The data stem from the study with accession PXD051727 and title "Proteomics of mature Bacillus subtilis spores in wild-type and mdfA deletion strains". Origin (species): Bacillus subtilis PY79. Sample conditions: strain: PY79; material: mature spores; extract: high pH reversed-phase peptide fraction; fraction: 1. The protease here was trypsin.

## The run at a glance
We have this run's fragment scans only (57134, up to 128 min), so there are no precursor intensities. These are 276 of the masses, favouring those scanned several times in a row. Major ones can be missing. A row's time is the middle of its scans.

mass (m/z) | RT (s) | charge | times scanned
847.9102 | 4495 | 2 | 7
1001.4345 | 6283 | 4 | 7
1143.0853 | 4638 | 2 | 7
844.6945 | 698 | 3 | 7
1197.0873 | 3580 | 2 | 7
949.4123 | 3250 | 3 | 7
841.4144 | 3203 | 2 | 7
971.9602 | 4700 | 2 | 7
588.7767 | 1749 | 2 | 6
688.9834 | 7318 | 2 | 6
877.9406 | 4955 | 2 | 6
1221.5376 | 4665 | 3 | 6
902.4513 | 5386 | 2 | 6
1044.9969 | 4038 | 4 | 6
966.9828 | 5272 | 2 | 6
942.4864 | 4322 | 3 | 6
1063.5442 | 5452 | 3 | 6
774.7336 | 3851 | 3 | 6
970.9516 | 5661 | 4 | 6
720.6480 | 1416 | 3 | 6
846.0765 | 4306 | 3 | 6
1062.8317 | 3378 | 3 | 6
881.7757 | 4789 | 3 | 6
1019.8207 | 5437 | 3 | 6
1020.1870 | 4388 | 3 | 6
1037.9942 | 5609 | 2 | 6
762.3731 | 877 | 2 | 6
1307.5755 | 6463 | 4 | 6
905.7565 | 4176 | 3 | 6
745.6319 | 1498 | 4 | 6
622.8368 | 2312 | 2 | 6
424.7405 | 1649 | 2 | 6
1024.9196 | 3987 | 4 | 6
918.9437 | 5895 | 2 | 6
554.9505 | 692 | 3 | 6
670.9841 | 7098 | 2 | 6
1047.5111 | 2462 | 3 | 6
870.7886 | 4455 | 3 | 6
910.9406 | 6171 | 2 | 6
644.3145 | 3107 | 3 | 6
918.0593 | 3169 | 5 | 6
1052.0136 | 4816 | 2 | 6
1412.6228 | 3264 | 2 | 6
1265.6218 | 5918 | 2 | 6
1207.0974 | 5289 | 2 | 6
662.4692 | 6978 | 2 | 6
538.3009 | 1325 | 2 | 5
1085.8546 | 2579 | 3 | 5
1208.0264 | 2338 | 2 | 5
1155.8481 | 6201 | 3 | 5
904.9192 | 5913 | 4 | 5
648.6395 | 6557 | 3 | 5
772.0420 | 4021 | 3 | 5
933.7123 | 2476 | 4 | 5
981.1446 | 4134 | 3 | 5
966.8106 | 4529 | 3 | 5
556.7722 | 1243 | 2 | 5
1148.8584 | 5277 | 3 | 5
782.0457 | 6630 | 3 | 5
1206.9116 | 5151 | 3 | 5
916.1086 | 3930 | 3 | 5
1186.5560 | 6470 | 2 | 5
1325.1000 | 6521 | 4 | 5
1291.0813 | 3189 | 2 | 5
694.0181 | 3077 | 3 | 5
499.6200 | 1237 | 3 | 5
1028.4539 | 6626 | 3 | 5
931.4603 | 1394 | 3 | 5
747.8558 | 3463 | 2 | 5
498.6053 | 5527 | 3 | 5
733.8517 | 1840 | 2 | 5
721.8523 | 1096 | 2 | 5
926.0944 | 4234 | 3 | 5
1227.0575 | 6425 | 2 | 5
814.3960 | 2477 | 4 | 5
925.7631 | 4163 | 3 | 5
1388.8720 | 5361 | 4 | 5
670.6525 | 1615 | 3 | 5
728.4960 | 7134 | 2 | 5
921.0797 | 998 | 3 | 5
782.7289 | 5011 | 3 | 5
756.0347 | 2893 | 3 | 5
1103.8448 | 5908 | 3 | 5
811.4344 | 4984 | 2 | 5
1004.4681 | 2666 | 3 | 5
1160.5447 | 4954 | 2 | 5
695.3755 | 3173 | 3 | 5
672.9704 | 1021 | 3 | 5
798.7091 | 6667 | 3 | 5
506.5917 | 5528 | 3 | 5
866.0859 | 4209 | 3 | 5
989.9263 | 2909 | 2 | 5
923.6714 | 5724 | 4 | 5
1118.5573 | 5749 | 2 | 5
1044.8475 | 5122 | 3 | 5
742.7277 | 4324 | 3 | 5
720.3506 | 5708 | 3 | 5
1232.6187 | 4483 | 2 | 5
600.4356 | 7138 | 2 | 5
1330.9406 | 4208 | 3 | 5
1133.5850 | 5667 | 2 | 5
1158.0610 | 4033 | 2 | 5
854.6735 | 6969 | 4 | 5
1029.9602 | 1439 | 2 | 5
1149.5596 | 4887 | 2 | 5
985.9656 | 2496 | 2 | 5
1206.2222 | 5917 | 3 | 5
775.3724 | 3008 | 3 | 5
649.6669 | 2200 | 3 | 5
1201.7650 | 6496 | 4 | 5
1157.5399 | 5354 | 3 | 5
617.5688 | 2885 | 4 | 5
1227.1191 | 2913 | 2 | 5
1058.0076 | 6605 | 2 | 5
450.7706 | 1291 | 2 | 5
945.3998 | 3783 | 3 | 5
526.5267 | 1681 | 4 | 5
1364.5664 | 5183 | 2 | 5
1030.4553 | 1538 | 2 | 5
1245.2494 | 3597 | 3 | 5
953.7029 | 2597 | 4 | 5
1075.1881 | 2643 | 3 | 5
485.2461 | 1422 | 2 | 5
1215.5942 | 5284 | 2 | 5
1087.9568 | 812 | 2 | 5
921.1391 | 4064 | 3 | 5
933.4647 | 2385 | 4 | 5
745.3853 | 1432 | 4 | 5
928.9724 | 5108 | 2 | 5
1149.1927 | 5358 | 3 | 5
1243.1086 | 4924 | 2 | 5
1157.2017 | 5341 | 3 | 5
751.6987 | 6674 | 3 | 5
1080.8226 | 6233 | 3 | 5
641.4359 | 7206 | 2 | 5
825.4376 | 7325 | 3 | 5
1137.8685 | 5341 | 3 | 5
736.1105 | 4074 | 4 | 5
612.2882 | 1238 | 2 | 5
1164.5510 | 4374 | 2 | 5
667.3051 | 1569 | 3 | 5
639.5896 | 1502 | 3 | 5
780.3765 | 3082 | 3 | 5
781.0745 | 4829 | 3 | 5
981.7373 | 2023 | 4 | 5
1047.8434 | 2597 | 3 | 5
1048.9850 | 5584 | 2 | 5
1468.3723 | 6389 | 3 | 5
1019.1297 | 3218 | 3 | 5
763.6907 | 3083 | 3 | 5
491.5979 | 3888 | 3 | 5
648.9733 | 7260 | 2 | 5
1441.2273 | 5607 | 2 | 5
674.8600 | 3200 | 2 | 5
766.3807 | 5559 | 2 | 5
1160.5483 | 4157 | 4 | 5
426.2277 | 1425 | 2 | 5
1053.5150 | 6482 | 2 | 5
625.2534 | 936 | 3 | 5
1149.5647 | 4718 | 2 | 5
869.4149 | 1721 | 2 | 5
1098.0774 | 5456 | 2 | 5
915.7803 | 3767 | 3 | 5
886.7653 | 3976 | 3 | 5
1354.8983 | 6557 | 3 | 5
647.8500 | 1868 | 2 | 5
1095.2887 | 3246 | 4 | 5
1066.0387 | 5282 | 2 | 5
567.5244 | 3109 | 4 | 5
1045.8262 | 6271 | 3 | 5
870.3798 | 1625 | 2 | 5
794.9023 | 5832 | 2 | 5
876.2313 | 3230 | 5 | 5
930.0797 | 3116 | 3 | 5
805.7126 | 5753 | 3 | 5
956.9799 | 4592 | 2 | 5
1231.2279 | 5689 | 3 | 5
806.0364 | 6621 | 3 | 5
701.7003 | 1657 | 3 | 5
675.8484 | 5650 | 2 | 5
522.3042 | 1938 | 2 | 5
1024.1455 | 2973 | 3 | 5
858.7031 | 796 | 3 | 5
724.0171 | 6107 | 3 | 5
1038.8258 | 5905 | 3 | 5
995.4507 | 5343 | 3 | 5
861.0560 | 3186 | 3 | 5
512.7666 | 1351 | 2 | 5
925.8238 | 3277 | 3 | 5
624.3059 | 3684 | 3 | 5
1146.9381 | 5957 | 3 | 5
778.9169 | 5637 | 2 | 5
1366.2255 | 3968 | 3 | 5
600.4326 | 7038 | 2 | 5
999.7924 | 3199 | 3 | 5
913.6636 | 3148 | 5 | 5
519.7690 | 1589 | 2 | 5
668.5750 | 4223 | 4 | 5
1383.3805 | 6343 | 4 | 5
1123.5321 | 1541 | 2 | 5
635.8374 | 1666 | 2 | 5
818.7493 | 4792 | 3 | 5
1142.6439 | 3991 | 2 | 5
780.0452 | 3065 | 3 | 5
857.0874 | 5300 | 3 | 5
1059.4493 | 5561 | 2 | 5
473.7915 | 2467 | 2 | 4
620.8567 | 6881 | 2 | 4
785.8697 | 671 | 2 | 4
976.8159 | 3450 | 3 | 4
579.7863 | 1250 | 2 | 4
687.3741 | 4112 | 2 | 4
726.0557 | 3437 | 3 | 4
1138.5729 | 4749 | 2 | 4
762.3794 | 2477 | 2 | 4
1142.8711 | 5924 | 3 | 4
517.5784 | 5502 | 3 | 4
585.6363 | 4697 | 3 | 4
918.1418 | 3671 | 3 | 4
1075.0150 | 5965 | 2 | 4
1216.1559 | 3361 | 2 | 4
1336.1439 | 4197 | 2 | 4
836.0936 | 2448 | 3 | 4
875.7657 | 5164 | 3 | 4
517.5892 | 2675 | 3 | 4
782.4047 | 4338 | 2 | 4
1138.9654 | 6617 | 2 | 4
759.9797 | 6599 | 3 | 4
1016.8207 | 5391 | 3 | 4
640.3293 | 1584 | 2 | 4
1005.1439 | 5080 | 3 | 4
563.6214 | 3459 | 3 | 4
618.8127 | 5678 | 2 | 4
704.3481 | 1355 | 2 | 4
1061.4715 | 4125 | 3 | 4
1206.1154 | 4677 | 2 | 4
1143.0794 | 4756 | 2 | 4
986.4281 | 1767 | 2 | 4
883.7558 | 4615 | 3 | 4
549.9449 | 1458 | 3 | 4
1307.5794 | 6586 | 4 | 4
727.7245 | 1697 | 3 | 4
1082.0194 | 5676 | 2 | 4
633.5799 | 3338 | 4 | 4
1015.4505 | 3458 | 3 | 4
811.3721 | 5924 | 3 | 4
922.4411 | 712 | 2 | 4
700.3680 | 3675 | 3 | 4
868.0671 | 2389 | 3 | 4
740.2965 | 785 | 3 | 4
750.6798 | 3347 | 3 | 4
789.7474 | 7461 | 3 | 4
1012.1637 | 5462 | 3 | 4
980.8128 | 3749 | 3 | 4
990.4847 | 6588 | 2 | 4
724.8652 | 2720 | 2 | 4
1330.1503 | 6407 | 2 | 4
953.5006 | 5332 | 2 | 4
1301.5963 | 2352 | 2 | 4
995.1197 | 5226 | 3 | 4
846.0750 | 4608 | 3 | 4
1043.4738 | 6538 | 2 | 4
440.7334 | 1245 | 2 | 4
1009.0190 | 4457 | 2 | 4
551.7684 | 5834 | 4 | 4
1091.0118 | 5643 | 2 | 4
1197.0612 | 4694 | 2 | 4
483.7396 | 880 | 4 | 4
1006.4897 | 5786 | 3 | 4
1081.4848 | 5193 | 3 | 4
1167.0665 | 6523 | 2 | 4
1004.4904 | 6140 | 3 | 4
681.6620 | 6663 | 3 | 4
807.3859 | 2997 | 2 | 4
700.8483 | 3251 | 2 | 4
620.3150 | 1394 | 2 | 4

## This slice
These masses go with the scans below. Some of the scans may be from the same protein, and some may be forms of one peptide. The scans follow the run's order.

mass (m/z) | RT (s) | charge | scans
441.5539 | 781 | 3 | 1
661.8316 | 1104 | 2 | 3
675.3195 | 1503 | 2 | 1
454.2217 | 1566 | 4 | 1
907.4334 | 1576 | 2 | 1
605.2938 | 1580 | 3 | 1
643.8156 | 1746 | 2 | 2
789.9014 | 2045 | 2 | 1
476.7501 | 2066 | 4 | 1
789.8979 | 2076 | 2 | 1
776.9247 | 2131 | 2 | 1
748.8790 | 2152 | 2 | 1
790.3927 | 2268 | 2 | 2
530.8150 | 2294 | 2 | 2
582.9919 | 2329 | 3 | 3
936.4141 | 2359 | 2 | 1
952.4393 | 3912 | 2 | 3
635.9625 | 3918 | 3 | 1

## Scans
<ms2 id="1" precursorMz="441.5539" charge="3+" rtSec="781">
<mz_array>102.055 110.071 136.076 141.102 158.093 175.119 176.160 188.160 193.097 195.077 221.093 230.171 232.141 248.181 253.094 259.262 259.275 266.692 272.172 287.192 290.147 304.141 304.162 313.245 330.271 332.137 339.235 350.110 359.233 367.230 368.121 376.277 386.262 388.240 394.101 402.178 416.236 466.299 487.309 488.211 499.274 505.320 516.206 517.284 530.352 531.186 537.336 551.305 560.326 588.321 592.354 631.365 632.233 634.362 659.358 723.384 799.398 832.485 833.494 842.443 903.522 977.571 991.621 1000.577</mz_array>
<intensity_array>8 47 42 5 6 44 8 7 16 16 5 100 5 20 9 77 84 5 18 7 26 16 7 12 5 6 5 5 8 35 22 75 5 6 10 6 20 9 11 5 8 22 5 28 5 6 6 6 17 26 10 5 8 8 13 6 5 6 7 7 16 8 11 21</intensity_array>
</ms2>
Leading candidate: (tmt)-GETAAIM(ox)NDR
Estimated probability: 90%
From: Surfactin synthase subunit 2 (srfAB, Q04747)
Assigned peaks: 102.06 is E immonium | 158.09 is y(1)-NH3 | 175.12 is y(1) | 230.17 is intact tag | 287.19 is b(1) | 290.15 is y(2) | 388.24 is a(2) | 416.24 is b(2) | 499.27 is b(3)-H2O | 517.28 is b(3) | 560.33 is a(4) | 588.32 is b(4) | 631.37 is a(5) | 659.36 is b(5)

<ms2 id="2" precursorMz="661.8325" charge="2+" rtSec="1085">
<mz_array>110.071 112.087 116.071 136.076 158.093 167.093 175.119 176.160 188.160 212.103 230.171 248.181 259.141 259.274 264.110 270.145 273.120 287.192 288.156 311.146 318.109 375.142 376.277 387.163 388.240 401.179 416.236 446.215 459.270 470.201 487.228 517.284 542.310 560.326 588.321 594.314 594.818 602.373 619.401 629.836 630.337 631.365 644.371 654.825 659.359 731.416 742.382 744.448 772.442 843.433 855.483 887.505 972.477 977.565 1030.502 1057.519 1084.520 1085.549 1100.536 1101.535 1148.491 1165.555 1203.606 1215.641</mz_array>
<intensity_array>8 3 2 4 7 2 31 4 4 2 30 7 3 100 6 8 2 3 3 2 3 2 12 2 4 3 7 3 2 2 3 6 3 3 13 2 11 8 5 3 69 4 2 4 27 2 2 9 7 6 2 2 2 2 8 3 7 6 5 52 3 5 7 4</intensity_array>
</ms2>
The same neutral mass as scan 1, at another charge, but 5 min later. Shared peaks include scan 1's b(1), b(2), b(3), b(4), b(5) and y(1).
Leading candidate: (tmt)-GETAAIM(ox)NDR
Estimated probability: 99%
From: Surfactin synthase subunit 2 (srfAB, Q04747)
Assigned peaks: 112.09 is R-NH3 immonium | 158.09 is y(1)-NH3 | 175.12 is y(1) | 230.17 is intact tag | 273.12 is y(2)-NH3 | 287.19 is b(1) | 387.16 is y(3)-NH3 | 388.24 is a(2) | 416.24 is b(2) | 487.23 is y(4)-CH4SO | 517.28 is b(3) | 560.33 is a(4) | 588.32 is b(4) | 629.84 is prec-CH4SO++ | 631.37 is a(5) | 659.36 is b(5) | 742.38 is y(7)-CH4SO | 744.45 is a(6) | 772.44 is b(6) | 843.43 is y(8)-CH4SO | 855.48 is b(7)-CH4SO | 972.48 is y(9)-CH4SO

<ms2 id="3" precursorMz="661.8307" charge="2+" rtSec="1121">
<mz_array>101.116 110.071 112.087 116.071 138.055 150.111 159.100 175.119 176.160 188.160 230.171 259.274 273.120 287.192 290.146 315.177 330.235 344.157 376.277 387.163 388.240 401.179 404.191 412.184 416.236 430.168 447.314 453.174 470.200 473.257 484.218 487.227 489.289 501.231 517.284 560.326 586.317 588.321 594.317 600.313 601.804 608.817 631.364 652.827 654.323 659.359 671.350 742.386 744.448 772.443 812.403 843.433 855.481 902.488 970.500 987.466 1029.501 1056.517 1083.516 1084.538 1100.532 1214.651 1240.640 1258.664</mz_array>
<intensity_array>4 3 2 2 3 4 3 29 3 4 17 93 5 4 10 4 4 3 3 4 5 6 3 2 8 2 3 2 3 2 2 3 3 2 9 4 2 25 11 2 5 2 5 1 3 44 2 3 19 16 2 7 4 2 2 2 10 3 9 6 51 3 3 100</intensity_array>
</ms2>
The same precursor as scan 2. The peaks in common include that scan's b(1), b(2), b(3), b(4), b(5), b(6) and y(1).
Leading candidate: (tmt)-GETAAIM(ox)NDR
Estimated probability: 99%
From: Surfactin synthase subunit 2 (srfAB, Q04747)
Assigned peaks: 112.09 is R-NH3 immonium | 175.12 is y(1) | 230.17 is intact tag | 273.12 is y(2)-NH3 | 287.19 is b(1) | 290.15 is y(2) | 387.16 is y(3)-NH3 | 388.24 is a(2) | 404.19 is y(3) | 416.24 is b(2) | 487.23 is y(4)-CH4SO | 489.29 is a(3) | 517.28 is b(3) | 560.33 is a(4) | 588.32 is b(4) | 600.31 is y(5)-CH4SO | 631.36 is a(5) | 652.83 is prec-H2O++ | 659.36 is b(5) | 671.35 is y(6)-CH4SO | 742.39 is y(7)-CH4SO | 744.45 is a(6) | 772.44 is b(6) | 843.43 is y(8)-CH4SO | 855.48 is b(7)-CH4SO

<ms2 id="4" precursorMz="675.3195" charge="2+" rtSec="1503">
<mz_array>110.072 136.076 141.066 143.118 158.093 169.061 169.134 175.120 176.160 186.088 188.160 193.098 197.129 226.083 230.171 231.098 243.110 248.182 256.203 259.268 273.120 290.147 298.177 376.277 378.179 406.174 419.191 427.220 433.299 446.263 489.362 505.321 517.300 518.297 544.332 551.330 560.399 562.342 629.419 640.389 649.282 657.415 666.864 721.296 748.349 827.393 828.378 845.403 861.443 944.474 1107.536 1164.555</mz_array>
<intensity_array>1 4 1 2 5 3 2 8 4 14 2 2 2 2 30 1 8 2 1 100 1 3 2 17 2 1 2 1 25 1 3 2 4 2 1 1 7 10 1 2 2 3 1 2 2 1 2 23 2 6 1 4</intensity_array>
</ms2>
Leading candidate: NAGYVPVTEEDR
Estimated probability: 99%
From: Surfactin synthase subunit 2 (srfAB, Q04747)
Assigned peaks: 136.08 is Y immonium | 158.09 is a(2) | 169.06 is b(2)-NH3 | 175.12 is y(1) | 186.09 is b(2) | 226.08 is b(3)-NH3 | 243.11 is b(3) | 273.12 is y(2)-NH3 | 290.15 is y(2) | 298.18 is int PVT | 378.18 is a(4) | 406.17 is b(4) | 419.19 is y(3) | 427.22 is int PVTE | 649.28 is y(5) | 748.35 is y(6) | 827.39 is y(7)-H2O | 828.38 is y(7)-NH3 | 845.40 is y(7) | 944.47 is y(8) | 1107.54 is y(9) | 1164.56 is y(10)

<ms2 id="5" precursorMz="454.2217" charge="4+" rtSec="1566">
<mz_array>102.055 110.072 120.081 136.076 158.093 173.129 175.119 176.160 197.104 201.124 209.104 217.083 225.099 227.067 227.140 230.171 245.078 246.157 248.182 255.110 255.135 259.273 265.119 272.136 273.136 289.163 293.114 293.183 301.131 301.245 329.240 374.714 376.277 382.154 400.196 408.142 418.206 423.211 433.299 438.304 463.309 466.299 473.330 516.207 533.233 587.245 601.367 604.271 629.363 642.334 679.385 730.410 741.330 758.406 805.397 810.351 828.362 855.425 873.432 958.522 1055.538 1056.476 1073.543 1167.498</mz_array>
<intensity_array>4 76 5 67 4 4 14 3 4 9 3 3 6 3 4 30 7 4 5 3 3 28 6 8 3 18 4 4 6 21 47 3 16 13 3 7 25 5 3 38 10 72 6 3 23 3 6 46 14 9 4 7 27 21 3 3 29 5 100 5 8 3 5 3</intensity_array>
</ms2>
Leading candidate: (tmt)-VHYEDISHADENR
Estimated probability: 99%
From: Surfactin synthase subunit 2 (srfAB, Q04747)
Assigned peaks: 102.06 is E immonium | 110.07 is H immonium | 136.08 is Y immonium | 158.09 is y(1)-NH3 | 173.13 is int IS-CO | 175.12 is y(1) | 197.10 is int SH-CO | 201.12 is int IS | 209.10 is int HA | 217.08 is int ED-CO | 225.10 is int SH | 227.07 is int ED-H2O | 230.17 is intact tag | 245.08 is int ED | 265.12 is int YE-CO | 272.14 is y(2)-NH3 | 273.14 is int HY-CO | 289.16 is y(2) | 293.11 is int YE | 301.13 is int HY | 301.25 is a(1) | 329.24 is b(1) | 400.20 is y(3)-H2O | 408.14 is int YED | 418.21 is y(3) | 438.30 is a(2) | 466.30 is b(2) | 516.21 is y(4)-NH3 | 533.23 is y(4) | 587.25 is y(5)-NH3 | 601.37 is a(3) | 604.27 is y(5) | 629.36 is b(3) | 730.41 is a(4) | 741.33 is y(6) | 758.41 is b(4) | 810.35 is y(7)-H2O | 828.36 is y(7) | 855.43 is b(5)-H2O | 873.43 is b(5) | 1055.54 is b(7)-H2O | 1056.48 is y(9) | 1073.54 is b(7) | 1167.50 is y(10)-H2O

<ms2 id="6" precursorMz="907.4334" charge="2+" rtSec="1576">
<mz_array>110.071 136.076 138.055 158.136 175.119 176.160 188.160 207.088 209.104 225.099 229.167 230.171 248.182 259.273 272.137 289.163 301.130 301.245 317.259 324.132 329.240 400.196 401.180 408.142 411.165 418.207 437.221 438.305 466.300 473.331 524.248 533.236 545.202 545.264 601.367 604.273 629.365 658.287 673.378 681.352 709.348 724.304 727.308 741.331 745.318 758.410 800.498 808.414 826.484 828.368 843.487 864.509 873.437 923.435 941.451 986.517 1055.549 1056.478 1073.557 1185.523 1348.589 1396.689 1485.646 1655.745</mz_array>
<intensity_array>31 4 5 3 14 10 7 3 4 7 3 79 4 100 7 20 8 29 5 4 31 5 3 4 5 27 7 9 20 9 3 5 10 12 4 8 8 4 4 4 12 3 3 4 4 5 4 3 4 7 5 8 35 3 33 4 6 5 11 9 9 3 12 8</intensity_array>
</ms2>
The same neutral mass as scan 5, at another charge and at about the same time. Recurring here: scan 5's y(1), y(2), y(3), y(4), y(5), y(6), y(7) and y(9).
Leading candidate: (tmt)-VHYEDISHADENR
Estimated probability: 99%
From: Surfactin synthase subunit 2 (srfAB, Q04747)
Assigned peaks: 110.07 is H immonium | 136.08 is Y immonium | 175.12 is y(1) | 207.09 is int SH-H2O | 209.10 is int HA | 225.10 is int SH | 230.17 is intact tag | 272.14 is y(2)-NH3 | 289.16 is y(2) | 301.13 is int HY | 301.25 is a(1) | 324.13 is int HAD | 329.24 is b(1) | 400.20 is y(3)-H2O | 401.18 is y(3)-NH3 | 408.14 is int YED | 411.17 is int SHAD | 418.21 is y(3) | 438.31 is a(2) | 466.30 is b(2) | 533.24 is y(4) | 545.20 is int HYED | 601.37 is a(3) | 604.27 is y(5) | 629.37 is b(3) | 724.30 is y(6)-NH3 | 741.33 is y(6) | 758.41 is b(4) | 828.37 is y(7) | 873.44 is b(5) | 923.44 is y(8)-H2O | 941.45 is y(8) | 986.52 is b(6) | 1055.55 is b(7)-H2O | 1056.48 is y(9) | 1073.56 is b(7) | 1185.52 is y(10) | 1348.59 is y(11) | 1396.69 is b(10) | 1485.65 is y(12)

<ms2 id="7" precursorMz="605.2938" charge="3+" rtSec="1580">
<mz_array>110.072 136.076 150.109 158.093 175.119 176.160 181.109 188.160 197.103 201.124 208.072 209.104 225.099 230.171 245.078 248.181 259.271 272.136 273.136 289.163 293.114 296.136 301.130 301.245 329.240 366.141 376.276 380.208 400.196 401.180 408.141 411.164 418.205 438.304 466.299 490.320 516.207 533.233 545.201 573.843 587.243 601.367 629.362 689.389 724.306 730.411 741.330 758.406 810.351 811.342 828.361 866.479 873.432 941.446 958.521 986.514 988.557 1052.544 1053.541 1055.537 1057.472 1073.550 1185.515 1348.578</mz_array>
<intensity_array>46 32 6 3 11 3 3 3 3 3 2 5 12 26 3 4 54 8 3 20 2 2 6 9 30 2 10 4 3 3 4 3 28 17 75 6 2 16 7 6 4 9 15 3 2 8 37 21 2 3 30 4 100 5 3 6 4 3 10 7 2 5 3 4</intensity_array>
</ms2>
Same neutral mass as scan 5, at another charge and at about the same time. Recurring here: scan 5's b(5), b(7), y(1), y(2), y(3), y(4), y(6) and y(7).
Leading candidate: (tmt)-VHYEDISHADENR
Estimated probability: 99%
From: Surfactin synthase subunit 2 (srfAB, Q04747)
Assigned peaks: 110.07 is H immonium | 136.08 is Y immonium | 158.09 is y(1)-NH3 | 175.12 is y(1) | 181.11 is int HA-CO | 197.10 is int SH-CO | 201.12 is int IS | 209.10 is int HA | 225.10 is int SH | 230.17 is intact tag | 245.08 is int ED | 272.14 is y(2)-NH3 | 273.14 is int HY-CO | 289.16 is y(2) | 293.11 is int YE | 296.14 is int SHA | 301.13 is int HY | 301.25 is a(1) | 329.24 is b(1) | 400.20 is y(3)-H2O | 401.18 is y(3)-NH3 | 408.14 is int YED | 411.16 is int SHAD | 418.21 is y(3) | 438.30 is a(2) | 466.30 is b(2) | 516.21 is y(4)-NH3 | 533.23 is y(4) | 545.20 is int HYED | 587.24 is y(5)-NH3 | 601.37 is a(3) | 629.36 is b(3) | 724.31 is y(6)-NH3 | 730.41 is a(4) | 741.33 is y(6) | 758.41 is b(4) | 810.35 is y(7)-H2O | 811.34 is y(7)-NH3 | 828.36 is y(7) | 873.43 is b(5) | 941.45 is y(8) | 958.52 is a(6) | 986.51 is b(6) | 1055.54 is b(7)-H2O | 1073.55 is b(7) | 1185.52 is y(10) | 1348.58 is y(11)

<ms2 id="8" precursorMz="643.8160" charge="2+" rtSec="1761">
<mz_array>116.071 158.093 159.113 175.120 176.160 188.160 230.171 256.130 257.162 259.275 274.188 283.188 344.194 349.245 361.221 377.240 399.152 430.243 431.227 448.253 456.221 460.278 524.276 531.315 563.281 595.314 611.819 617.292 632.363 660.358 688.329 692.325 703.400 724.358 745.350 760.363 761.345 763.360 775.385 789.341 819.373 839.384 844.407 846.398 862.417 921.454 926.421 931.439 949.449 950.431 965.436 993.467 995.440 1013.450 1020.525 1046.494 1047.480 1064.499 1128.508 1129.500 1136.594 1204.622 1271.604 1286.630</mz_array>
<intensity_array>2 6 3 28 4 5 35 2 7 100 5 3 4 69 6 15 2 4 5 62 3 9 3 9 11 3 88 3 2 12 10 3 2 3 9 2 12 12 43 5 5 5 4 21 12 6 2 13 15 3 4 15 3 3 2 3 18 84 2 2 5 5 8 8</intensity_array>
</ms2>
Leading candidate: (tmt)-FM(ox)AEDSSVR
Estimated probability: 99%
From: Surfactin synthase subunit 2 (srfAB, Q04747)
Assigned peaks: 158.09 is y(1)-NH3 | 175.12 is y(1) | 230.17 is intact tag | 257.16 is y(2)-NH3 | 274.19 is y(2) | 344.19 is y(3)-NH3 | 349.25 is a(1) | 361.22 is y(3) | 377.24 is b(1) | 430.24 is y(4)-H2O | 431.23 is y(4)-NH3 | 448.25 is y(4) | 460.28 is b(2)-CH4SO | 524.28 is b(2) | 531.32 is b(3)-CH4SO | 563.28 is y(5) | 595.31 is b(3) | 611.82 is prec-CH4SO++ | 660.36 is b(4)-CH4SO | 692.33 is y(6) | 724.36 is b(4) | 745.35 is y(7)-H2O | 763.36 is y(7) | 775.39 is b(5)-CH4SO | 839.38 is b(5) | 846.40 is y(8)-CH4SO | 862.42 is b(6)-CH4SO | 926.42 is b(6) | 949.45 is b(7)-CH4SO | 995.44 is b(7)-H2O | 1013.45 is b(7) | 1286.63 is prec

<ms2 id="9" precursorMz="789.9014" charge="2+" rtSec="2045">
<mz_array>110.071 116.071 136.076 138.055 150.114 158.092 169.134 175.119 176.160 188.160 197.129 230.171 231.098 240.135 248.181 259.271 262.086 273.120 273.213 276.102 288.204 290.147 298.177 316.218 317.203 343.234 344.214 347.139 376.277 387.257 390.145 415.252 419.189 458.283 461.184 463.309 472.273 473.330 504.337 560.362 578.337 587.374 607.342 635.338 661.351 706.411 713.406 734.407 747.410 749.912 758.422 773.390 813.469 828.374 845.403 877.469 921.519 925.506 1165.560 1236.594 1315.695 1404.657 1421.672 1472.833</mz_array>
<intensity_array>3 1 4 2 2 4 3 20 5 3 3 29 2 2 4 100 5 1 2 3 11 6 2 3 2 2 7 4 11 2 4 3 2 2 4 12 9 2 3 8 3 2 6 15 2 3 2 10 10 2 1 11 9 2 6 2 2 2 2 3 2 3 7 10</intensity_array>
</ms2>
Compared with scan 4, the neutral mass is about 229.16 Da heavier. Shared peaks include that scan's y(1), y(2), y(3) and y(7). Moved by the same mass: that scan's b(2) to 415.25, b(3) to 472.27, b(4) to 635.34.
Leading candidate: (tmt)-NAGYVPVTEEDR
Estimated probability: 99%
From: Surfactin synthase subunit 2 (srfAB, Q04747)
Assigned peaks: 136.08 is Y immonium | 158.09 is y(1)-NH3 | 175.12 is y(1) | 230.17 is intact tag | 273.12 is y(2)-NH3 | 290.15 is y(2) | 298.18 is int PVT | 316.22 is a(1) | 344.21 is b(1) | 387.26 is a(2) | 415.25 is b(2) | 419.19 is y(3) | 472.27 is b(3) | 607.34 is a(4) | 635.34 is b(4) | 706.41 is a(5) | 734.41 is b(5) | 828.37 is y(7)-NH3 | 845.40 is y(7)

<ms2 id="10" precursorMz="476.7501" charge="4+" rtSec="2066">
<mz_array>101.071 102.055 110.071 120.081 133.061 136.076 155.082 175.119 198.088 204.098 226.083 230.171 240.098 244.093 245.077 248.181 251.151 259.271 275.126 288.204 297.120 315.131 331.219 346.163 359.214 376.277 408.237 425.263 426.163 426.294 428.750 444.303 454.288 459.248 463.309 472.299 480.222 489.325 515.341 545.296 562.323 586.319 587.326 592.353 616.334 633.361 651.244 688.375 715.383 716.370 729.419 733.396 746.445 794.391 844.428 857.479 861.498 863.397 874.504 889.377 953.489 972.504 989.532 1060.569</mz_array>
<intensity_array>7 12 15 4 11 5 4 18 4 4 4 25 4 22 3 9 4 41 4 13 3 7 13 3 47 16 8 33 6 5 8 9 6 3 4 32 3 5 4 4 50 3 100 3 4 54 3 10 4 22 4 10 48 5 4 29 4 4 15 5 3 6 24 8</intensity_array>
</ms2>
Leading candidate: (tmt)-ELDEQAN(deam)QLAHHLR
Estimated probability: 90%
From: Surfactin synthase subunit 2 (srfAB, Q04747)
Assigned peaks: 101.07 is Q immonium | 102.06 is E immonium | 110.07 is H immonium | 175.12 is y(1) | 230.17 is intact tag | 244.09 is int N(deam)Q | 245.08 is int DE | 251.15 is int HL | 275.13 is int HH | 288.20 is y(2) | 315.13 is int QAN(deam) | 331.22 is a(1) | 346.16 is int AHH | 359.21 is b(1) | 408.24 is y(3)-NH3 | 425.26 is y(3) | 444.30 is a(2) | 454.29 is b(2)-H2O | 459.25 is int LAHH | 472.30 is b(2) | 545.30 is y(4)-NH3 | 562.32 is y(4) | 587.33 is b(3) | 616.33 is y(5)-NH3 | 633.36 is y(5) | 688.38 is a(4) | 716.37 is b(4) | 729.42 is y(6)-NH3 | 746.45 is y(6) | 844.43 is b(5) | 857.48 is y(7)-NH3 | 874.50 is y(7) | 972.50 is y(8)-NH3 | 989.53 is y(8) | 1060.57 is y(9)

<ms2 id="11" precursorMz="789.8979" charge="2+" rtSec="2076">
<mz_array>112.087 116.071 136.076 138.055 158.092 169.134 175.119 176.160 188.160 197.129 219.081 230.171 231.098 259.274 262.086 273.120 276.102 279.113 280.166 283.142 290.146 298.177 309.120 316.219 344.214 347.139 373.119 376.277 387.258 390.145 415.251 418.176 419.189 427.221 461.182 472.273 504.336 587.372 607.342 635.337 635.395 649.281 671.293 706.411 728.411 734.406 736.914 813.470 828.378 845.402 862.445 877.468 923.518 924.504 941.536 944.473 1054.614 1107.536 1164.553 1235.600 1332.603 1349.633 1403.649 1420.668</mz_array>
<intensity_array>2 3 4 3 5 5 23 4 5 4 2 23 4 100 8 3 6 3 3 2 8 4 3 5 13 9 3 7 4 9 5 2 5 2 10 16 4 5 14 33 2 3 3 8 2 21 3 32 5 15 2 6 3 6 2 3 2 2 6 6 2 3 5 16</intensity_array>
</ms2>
Same precursor as scan 9. Shared peaks include that scan's b(2), b(3), b(4), b(5), y(1), y(2), y(3) and y(7).
Leading candidate: (tmt)-NAGYVPVTEEDR
Estimated probability: 99%
From: Surfactin synthase subunit 2 (srfAB, Q04747)
Assigned peaks: 112.09 is R-NH3 immonium | 136.08 is Y immonium | 158.09 is y(1)-NH3 | 175.12 is y(1) | 230.17 is intact tag | 273.12 is y(2)-NH3 | 280.17 is int PVT-H2O | 290.15 is y(2) | 298.18 is int PVT | 316.22 is a(1) | 344.21 is b(1) | 387.26 is a(2) | 415.25 is b(2) | 419.19 is y(3) | 427.22 is int PVTE | 472.27 is b(3) | 607.34 is a(4) | 635.34 is b(4) | 649.28 is y(5) | 671.29 is int PVTEED | 706.41 is a(5) | 734.41 is b(5) | 828.38 is y(7)-NH3 | 845.40 is y(7) | 944.47 is y(8) | 1107.54 is y(9) | 1164.55 is y(10) | 1235.60 is y(11)

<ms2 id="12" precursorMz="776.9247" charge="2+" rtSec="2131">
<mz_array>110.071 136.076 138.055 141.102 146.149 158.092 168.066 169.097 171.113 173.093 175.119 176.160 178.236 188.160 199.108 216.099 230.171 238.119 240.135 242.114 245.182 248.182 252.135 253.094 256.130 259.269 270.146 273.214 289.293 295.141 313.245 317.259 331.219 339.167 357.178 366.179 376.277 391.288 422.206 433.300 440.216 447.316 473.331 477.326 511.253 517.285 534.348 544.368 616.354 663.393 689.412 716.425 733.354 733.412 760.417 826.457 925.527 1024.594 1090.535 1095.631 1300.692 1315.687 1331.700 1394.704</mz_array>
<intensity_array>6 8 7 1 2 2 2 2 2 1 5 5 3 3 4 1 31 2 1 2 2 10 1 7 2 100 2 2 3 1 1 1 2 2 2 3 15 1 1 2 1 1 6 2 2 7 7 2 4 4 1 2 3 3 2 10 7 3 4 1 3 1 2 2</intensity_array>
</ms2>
Leading candidate: TPASTAVVYEGTK(tmt)
Estimated probability: 99%
From: Surfactin synthase subunit 2 (srfAB, Q04747)
Assigned peaks: 136.08 is Y immonium | 171.11 is a(2) | 199.11 is b(2) | 230.17 is intact tag | 238.12 is int PAS-H2O | 252.14 is b(3)-H2O | 256.13 is int PAS | 270.15 is b(3) | 339.17 is b(4)-H2O | 357.18 is b(4) | 376.28 is y(1) | 440.22 is b(5)-H2O | 477.33 is y(2) | 511.25 is b(6)-H2O | 534.35 is y(3) | 663.39 is y(4) | 826.46 is y(5) | 925.53 is y(6) | 1024.59 is y(7) | 1095.63 is y(8)

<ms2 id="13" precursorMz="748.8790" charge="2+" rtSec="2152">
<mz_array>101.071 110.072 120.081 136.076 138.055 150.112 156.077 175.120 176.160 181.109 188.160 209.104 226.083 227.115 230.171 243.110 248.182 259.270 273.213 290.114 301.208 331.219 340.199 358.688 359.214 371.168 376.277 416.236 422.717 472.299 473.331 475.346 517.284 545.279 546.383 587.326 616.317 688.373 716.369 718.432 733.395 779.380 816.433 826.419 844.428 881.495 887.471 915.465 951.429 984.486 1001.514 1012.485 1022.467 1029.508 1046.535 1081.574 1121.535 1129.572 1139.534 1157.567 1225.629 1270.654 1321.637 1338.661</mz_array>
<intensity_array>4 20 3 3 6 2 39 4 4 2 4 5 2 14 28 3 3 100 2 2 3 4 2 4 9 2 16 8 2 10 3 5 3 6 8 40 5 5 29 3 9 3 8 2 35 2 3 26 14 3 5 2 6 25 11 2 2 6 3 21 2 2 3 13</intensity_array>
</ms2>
Against scan 10, this peptide measures about 407.23 Da lighter. Recurring here: scan 10's b(1), b(2), b(3), b(4) and b(5).
Leading candidate: (tmt)-ELDEQANQLAH
Estimated probability: 99%
From: Surfactin synthase subunit 2 (srfAB, Q04747)
Assigned peaks: 101.07 is Q immonium | 110.07 is H immonium | 156.08 is y(1) | 209.10 is y(2)-H2O | 227.12 is y(2) | 230.17 is intact tag | 243.11 is int NQ | 331.22 is a(1) | 340.20 is y(3) | 359.21 is b(1) | 472.30 is b(2) | 587.33 is b(3) | 688.37 is a(4) | 716.37 is b(4) | 816.43 is a(5) | 826.42 is b(5)-H2O | 844.43 is b(5) | 887.47 is a(6) | 915.47 is b(6) | 1001.51 is a(7) | 1012.49 is b(7)-NH3 | 1029.51 is b(7) | 1121.54 is y(10)-NH3 | 1129.57 is a(8) | 1157.57 is b(8) | 1270.65 is b(9)

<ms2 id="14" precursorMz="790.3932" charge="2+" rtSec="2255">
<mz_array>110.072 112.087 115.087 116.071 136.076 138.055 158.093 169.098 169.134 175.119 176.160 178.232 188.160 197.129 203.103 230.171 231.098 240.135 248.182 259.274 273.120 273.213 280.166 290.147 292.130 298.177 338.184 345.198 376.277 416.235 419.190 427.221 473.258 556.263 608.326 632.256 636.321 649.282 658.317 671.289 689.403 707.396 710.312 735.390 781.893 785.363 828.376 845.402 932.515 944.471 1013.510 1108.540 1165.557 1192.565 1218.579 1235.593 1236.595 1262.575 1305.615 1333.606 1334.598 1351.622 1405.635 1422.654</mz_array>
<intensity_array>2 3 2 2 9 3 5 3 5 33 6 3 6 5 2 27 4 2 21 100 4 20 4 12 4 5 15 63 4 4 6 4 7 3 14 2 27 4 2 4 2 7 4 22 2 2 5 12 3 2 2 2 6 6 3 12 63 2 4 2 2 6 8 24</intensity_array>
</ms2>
Against scan 9, this peptide measures about 0.98 Da heavier. The peaks in common include scan 9's y(1), y(2), y(3) and y(7). Moved by the same mass: that scan's b(1) to 345.20, b(2) to 416.24, b(3) to 473.26, b(4) to 636.32, b(5) to 735.39.
Leading candidate: (tmt)-N(deam)AGYVPVTEEDR
Estimated probability: 99%
From: Surfactin synthase subunit 2 (srfAB, Q04747)
Assigned peaks: 112.09 is R-NH3 immonium | 136.08 is Y immonium | 158.09 is y(1)-NH3 | 175.12 is y(1) | 230.17 is intact tag | 273.12 is y(2)-NH3 | 280.17 is int PVT-H2O | 290.15 is y(2) | 292.13 is int AGY | 298.18 is int PVT | 345.20 is b(1) | 416.24 is b(2) | 419.19 is y(3) | 427.22 is int PVTE | 473.26 is b(3) | 556.26 is int PVTEE | 608.33 is a(4) | 632.26 is y(5)-NH3 | 636.32 is b(4) | 649.28 is y(5) | 671.29 is int PVTEED | 707.40 is a(5) | 735.39 is b(5) | 828.38 is y(7)-NH3 | 845.40 is y(7) | 944.47 is y(8) | 1235.59 is y(11)

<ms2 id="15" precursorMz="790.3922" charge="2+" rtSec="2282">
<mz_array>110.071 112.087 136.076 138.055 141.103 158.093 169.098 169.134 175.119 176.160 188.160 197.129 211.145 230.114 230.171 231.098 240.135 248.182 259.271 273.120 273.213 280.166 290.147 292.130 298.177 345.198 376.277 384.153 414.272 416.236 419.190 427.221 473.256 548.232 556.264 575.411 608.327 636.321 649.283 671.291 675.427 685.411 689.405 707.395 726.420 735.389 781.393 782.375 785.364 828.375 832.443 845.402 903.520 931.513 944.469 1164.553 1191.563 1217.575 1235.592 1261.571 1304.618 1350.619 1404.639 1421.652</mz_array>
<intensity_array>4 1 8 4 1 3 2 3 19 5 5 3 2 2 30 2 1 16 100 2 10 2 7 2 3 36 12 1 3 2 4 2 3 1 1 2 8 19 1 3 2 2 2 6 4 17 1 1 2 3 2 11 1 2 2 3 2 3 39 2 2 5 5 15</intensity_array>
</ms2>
The same precursor as scan 14 and at about the same time. Shared peaks include scan 14's b(5), y(1), y(2), y(3), y(5), y(7), y(8) and y(11).
Leading candidate: (tmt)-N(deam)AGYVPVTEEDR
Estimated probability: 99%
From: Surfactin synthase subunit 2 (srfAB, Q04747)
Assigned peaks: 112.09 is R-NH3 immonium | 136.08 is Y immonium | 158.09 is y(1)-NH3 | 169.13 is int VP-CO | 175.12 is y(1) | 197.13 is int VP | 230.17 is intact tag | 231.10 is int TE | 273.12 is y(2)-NH3 | 280.17 is int PVT-H2O | 290.15 is y(2) | 292.13 is int AGY | 298.18 is int PVT | 345.20 is b(1) | 416.24 is b(2) | 419.19 is y(3) | 427.22 is int PVTE | 473.26 is b(3) | 548.23 is y(4) | 556.26 is int PVTEE | 608.33 is a(4) | 636.32 is b(4) | 649.28 is y(5) | 671.29 is int PVTEED | 707.40 is a(5) | 735.39 is b(5) | 781.39 is prec-H2O++ | 828.38 is y(7)-NH3 | 832.44 is b(6) | 845.40 is y(7) | 903.52 is a(7) | 931.51 is b(7) | 944.47 is y(8) | 1164.55 is y(10) | 1217.58 is y(11)-H2O | 1235.59 is y(11)

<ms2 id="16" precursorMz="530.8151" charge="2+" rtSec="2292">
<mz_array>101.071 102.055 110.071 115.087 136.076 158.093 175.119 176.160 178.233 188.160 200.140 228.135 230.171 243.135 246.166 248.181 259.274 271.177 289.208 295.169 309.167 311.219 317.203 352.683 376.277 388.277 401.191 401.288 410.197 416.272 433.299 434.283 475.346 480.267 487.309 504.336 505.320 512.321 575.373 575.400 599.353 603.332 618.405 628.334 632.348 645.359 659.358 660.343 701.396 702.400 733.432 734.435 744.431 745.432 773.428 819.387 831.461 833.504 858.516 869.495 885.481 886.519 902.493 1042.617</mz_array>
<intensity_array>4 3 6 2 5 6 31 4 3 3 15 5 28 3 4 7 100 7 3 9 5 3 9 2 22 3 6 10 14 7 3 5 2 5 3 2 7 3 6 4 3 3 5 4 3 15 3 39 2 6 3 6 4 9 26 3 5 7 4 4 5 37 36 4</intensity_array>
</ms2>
Leading candidate: (tmt)-SVN(deam)ELIR
Estimated probability: 95%
From: Surfactin synthase subunit 2 (srfAB, Q04747)
Assigned peaks: 102.06 is E immonium | 158.09 is y(1)-NH3 | 175.12 is y(1) | 230.17 is intact tag | 271.18 is y(2)-NH3 | 289.21 is a(1) | 317.20 is b(1) | 388.28 is a(2) | 401.29 is y(3) | 416.27 is b(2) | 512.32 is y(4)-H2O | 628.33 is y(5)-NH3 | 632.35 is a(4) | 645.36 is y(5) | 660.34 is b(4) | 744.43 is y(6) | 745.43 is a(5) | 773.43 is b(5) | 858.52 is a(6) | 886.52 is b(6)

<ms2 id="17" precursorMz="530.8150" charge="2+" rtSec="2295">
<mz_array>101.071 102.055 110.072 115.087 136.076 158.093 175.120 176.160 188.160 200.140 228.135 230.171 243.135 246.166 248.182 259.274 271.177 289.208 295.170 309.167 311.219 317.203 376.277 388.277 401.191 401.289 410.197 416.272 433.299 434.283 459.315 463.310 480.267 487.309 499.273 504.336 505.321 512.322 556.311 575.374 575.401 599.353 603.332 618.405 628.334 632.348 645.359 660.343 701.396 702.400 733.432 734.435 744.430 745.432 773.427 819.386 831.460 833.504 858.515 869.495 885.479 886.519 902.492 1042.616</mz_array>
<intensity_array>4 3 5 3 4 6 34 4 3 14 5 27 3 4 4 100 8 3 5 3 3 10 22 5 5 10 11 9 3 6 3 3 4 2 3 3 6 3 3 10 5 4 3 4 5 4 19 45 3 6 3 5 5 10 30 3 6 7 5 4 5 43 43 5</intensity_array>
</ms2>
The same precursor as scan 16 and at about the same time. Recurring here: scan 16's b(2), b(4), b(5), b(6), y(1), y(3), y(5) and y(6).
Leading candidate: (tmt)-SVN(deam)ELIR
Estimated probability: 95%
From: Surfactin synthase subunit 2 (srfAB, Q04747)
Assigned peaks: 102.06 is E immonium | 158.09 is y(1)-NH3 | 175.12 is y(1) | 230.17 is intact tag | 271.18 is y(2)-NH3 | 289.21 is a(1) | 317.20 is b(1) | 388.28 is a(2) | 401.29 is y(3) | 416.27 is b(2) | 512.32 is y(4)-H2O | 628.33 is y(5)-NH3 | 632.35 is a(4) | 645.36 is y(5) | 660.34 is b(4) | 744.43 is y(6) | 745.43 is a(5) | 773.43 is b(5) | 858.52 is a(6) | 886.52 is b(6)

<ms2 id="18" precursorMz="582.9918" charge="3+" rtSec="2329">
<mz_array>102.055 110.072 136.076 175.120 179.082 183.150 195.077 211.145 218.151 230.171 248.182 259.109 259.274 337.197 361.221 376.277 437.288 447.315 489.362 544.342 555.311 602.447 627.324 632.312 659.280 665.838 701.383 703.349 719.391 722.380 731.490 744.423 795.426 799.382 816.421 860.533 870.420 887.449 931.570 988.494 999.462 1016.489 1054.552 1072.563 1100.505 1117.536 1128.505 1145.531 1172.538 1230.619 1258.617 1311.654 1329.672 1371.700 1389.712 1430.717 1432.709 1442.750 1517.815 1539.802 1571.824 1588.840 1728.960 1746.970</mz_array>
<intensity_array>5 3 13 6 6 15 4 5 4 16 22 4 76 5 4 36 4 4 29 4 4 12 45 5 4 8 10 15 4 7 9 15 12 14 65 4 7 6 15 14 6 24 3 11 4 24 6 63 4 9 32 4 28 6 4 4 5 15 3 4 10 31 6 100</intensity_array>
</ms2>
Leading candidate: (tmt)-GREEDAEEIIK(tmt)
Estimated probability: 99%
From: Surfactin synthase subunit 2 (srfAB, Q04747)
Assigned peaks: 102.06 is E immonium | 230.17 is intact tag | 376.28 is y(1) | 489.36 is y(2) | 544.34 is a(3) | 555.31 is b(3)-NH3 | 602.45 is y(3) | 701.38 is b(4) | 722.38 is y(10)-NH3++ | 731.49 is y(4) | 799.38 is b(5)-NH3 | 860.53 is y(5) | 870.42 is b(6)-NH3 | 887.45 is b(6) | 931.57 is y(6) | 988.49 is a(7) | 999.46 is b(7)-NH3 | 1016.49 is b(7) | 1117.54 is a(8) | 1128.51 is b(8)-NH3 | 1145.53 is b(8) | 1230.62 is a(9) | 1258.62 is b(9) | 1371.70 is b(10) | 1746.97 is prec

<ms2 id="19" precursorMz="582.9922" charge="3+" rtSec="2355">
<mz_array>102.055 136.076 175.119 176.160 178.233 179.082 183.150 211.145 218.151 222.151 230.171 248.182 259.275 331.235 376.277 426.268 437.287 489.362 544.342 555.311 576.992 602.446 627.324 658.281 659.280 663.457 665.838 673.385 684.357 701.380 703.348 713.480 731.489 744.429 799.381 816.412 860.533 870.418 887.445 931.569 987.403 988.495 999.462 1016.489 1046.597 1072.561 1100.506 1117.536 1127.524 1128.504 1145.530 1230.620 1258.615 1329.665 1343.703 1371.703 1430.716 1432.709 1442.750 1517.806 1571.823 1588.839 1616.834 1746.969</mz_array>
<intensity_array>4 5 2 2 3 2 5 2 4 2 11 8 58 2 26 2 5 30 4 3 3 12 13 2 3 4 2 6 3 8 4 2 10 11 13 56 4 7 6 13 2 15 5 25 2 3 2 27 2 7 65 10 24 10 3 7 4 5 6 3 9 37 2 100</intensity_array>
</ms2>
Same precursor as scan 18 and at about the same time. Recurring here: that scan's b(9), b(10), y(1), y(2), y(3), y(4), y(5) and y(6).
Leading candidate: (tmt)-GREEDAEEIIK(tmt)
Estimated probability: 99%
From: Surfactin synthase subunit 2 (srfAB, Q04747)
Assigned peaks: 102.06 is E immonium | 222.15 is b(2)++ | 230.17 is intact tag | 376.28 is y(1) | 426.27 is b(2)-NH3 | 489.36 is y(2) | 544.34 is a(3) | 555.31 is b(3)-NH3 | 576.99 is prec-H2O+++ | 602.45 is y(3) | 673.39 is a(4) | 684.36 is b(4)-NH3 | 701.38 is b(4) | 713.48 is y(4)-H2O | 731.49 is y(4) | 799.38 is b(5)-NH3 | 816.41 is b(5) | 860.53 is y(5) | 870.42 is b(6)-NH3 | 887.45 is b(6) | 931.57 is y(6) | 988.50 is a(7) | 999.46 is b(7)-NH3 | 1016.49 is b(7) | 1046.60 is y(7) | 1117.54 is a(8) | 1127.52 is b(8)-H2O | 1128.50 is b(8)-NH3 | 1145.53 is b(8) | 1230.62 is a(9) | 1258.62 is b(9) | 1343.70 is a(10) | 1371.70 is b(10) | 1746.97 is prec

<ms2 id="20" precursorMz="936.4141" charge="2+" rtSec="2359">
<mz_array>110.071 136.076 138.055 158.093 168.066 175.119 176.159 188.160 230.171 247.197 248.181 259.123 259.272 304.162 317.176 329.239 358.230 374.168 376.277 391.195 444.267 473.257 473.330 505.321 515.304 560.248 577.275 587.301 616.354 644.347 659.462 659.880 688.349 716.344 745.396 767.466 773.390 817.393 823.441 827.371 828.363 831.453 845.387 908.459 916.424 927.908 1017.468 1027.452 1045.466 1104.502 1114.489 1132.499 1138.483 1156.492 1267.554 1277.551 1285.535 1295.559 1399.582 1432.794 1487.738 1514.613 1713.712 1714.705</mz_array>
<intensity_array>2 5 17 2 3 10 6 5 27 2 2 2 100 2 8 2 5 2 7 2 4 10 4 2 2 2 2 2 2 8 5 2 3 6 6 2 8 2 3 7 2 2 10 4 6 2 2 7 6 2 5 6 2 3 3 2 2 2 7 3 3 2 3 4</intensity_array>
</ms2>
Leading candidate: (tmt)-QDNEEAESYWSER
Estimated probability: 99%
From: Surfactin synthase subunit 2 (srfAB, Q04747)
Assigned peaks: 136.08 is Y immonium | 158.09 is y(1)-NH3 | 175.12 is y(1) | 230.17 is intact tag | 304.16 is y(2) | 358.23 is b(1) | 374.17 is y(3)-NH3 | 391.20 is y(3) | 473.26 is b(2) | 560.25 is y(4)-NH3 | 577.28 is y(4) | 587.30 is b(3) | 688.35 is a(4) | 716.34 is b(4) | 817.39 is a(5) | 827.37 is y(6) | 828.36 is b(5)-NH3 | 845.39 is b(5) | 916.42 is b(6) | 927.91 is prec-NH3++ | 1017.47 is a(7) | 1027.45 is y(8) | 1045.47 is b(7) | 1104.50 is a(8) | 1114.49 is b(8)-H2O | 1132.50 is b(8) | 1138.48 is y(9)-H2O | 1156.49 is y(9) | 1277.55 is b(9)-H2O | 1285.54 is y(10) | 1295.56 is b(9) | 1399.58 is y(11) | 1514.61 is y(12)

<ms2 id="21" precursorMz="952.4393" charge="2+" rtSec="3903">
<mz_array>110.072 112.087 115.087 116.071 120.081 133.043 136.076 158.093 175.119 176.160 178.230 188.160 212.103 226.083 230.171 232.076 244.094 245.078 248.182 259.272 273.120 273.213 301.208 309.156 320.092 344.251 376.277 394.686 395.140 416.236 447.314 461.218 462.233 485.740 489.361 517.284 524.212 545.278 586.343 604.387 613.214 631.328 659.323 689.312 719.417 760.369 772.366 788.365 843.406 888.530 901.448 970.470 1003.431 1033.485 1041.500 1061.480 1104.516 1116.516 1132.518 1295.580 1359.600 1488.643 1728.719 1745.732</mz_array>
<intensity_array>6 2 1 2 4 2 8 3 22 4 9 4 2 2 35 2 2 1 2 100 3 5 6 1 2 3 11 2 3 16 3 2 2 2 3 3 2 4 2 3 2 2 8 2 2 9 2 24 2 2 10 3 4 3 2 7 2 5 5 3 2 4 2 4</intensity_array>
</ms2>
Leading candidate: (tmt)-ADENEIC(cam)AYFTADR
Estimated probability: 99%
From: Surfactin synthase subunit 2 (srfAB, Q04747)
Assigned peaks: 112.09 is R-NH3 immonium | 120.08 is F immonium | 133.04 is C(cam) immonium | 136.08 is Y immonium | 158.09 is y(1)-NH3 | 175.12 is y(1) | 230.17 is intact tag | 273.12 is y(2)-NH3 | 273.21 is a(1) | 301.21 is b(1) | 395.14 is int C(cam)AY | 416.24 is b(2) | 462.23 is y(4) | 517.28 is a(3) | 545.28 is b(3) | 631.33 is a(4) | 659.32 is b(4) | 760.37 is a(5) | 772.37 is y(6) | 788.37 is b(5) | 843.41 is y(7) | 901.45 is b(6) | 1003.43 is y(8) | 1033.49 is a(7) | 1061.48 is b(7) | 1104.52 is a(8) | 1116.52 is y(9) | 1132.52 is b(8) | 1295.58 is b(9) | 1359.60 is y(11) | 1488.64 is y(12)

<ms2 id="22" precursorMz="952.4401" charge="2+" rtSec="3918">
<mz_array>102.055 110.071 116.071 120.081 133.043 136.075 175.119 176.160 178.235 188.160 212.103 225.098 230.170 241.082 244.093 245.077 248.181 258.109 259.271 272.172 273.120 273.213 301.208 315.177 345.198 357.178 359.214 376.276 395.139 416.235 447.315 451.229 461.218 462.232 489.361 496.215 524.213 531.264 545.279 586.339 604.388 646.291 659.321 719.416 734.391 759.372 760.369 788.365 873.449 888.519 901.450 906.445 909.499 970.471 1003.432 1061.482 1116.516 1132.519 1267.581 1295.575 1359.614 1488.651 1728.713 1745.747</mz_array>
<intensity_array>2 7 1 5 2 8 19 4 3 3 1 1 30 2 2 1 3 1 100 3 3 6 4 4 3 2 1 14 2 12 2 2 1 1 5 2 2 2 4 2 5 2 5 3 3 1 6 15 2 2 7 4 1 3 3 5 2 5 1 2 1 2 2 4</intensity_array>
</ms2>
Same precursor as scan 21 and at about the same time. Shared peaks include that scan's b(8), b(9), y(1), y(4), y(8), y(9), y(11) and y(12).
Leading candidate: (tmt)-ADENEIC(cam)AYFTADR
Estimated probability: 99%
From: Surfactin synthase subunit 2 (srfAB, Q04747)
Assigned peaks: 102.06 is E immonium | 120.08 is F immonium | 133.04 is C(cam) immonium | 136.08 is Y immonium | 175.12 is y(1) | 230.17 is intact tag | 273.12 is y(2)-NH3 | 273.21 is a(1) | 301.21 is b(1) | 357.18 is int NEI | 395.14 is int C(cam)AY | 416.24 is b(2) | 462.23 is y(4) | 545.28 is b(3) | 659.32 is b(4) | 760.37 is a(5) | 788.37 is b(5) | 873.45 is a(6) | 901.45 is b(6) | 1003.43 is y(8) | 1061.48 is b(7) | 1116.52 is y(9) | 1132.52 is b(8) | 1267.58 is a(9) | 1295.58 is b(9) | 1359.61 is y(11) | 1488.65 is y(12)

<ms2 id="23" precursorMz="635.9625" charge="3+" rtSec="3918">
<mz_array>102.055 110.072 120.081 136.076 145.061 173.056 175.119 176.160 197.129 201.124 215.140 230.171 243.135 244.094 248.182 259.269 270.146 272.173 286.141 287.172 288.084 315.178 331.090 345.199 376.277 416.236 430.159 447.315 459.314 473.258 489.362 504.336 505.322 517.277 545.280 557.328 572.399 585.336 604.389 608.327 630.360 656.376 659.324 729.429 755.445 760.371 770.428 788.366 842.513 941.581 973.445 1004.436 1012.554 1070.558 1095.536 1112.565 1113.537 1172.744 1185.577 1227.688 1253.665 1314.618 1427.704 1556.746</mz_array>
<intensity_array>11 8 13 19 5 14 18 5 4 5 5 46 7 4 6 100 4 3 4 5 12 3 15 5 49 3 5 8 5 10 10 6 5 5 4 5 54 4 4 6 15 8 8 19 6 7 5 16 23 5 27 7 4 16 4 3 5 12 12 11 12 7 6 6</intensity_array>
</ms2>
Leading candidate: (tmt)-ADENEIC(cam)AYFTADR isolated at M+2
Estimated probability: 40%
From: Surfactin synthase subunit 2 (srfAB, Q04747), if the peptide is right
Assigned peaks: 102.06 is E immonium | 120.08 is F immonium | 136.08 is Y immonium | 175.12 is y(1) | 230.17 is intact tag | 416.24 is b(2) | 545.28 is b(3) | 659.32 is b(4) | 760.37 is a(5) | 788.37 is b(5)

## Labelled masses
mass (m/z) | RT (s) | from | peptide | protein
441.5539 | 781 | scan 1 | (tmt)-GETAAIM(ox)NDR | srfAB
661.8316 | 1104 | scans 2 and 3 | (tmt)-GETAAIM(ox)NDR | srfAB
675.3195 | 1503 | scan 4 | NAGYVPVTEEDR | srfAB
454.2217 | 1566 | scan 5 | (tmt)-VHYEDISHADENR | srfAB
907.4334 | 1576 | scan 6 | (tmt)-VHYEDISHADENR | srfAB
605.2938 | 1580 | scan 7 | (tmt)-VHYEDISHADENR | srfAB
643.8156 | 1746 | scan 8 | (tmt)-FM(ox)AEDSSVR | srfAB
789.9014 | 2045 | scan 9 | (tmt)-NAGYVPVTEEDR | srfAB
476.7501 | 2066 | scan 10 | (tmt)-ELDEQAN(deam)QLAHHLR | srfAB
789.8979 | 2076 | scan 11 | (tmt)-NAGYVPVTEEDR | srfAB
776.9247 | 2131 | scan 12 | TPASTAVVYEGTK(tmt) | srfAB
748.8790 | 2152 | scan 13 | (tmt)-ELDEQANQLAH | srfAB
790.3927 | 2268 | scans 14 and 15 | (tmt)-N(deam)AGYVPVTEEDR | srfAB
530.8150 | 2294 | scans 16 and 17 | (tmt)-SVN(deam)ELIR | srfAB
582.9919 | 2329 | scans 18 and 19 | (tmt)-GREEDAEEIIK(tmt) | srfAB
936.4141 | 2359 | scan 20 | (tmt)-QDNEEAESYWSER | srfAB
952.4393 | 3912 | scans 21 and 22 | (tmt)-ADENEIC(cam)AYFTADR | srfAB
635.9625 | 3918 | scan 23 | (tmt)-ADENEIC(cam)AYFTADR isolated at M+2 (only a guess) | srfAB, if the peptide is right

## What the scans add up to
- Scans 1, 2, 3, 4, 5, 6, 7, 8, 9, 10, 11, 12, 13, 14, 15, 16, 17, 18, 19, 20, 21 and 22: 11 peptides of Surfactin synthase subunit 2 (srfAB, Q04747). These scans cover residues 52-58, 87-99, 190-202, 478-490, 515-524, 556-564, 637-648, 895-908, 1139-1149 and 1526-1539 of its 3583 residues. Scan 23 may belong here too.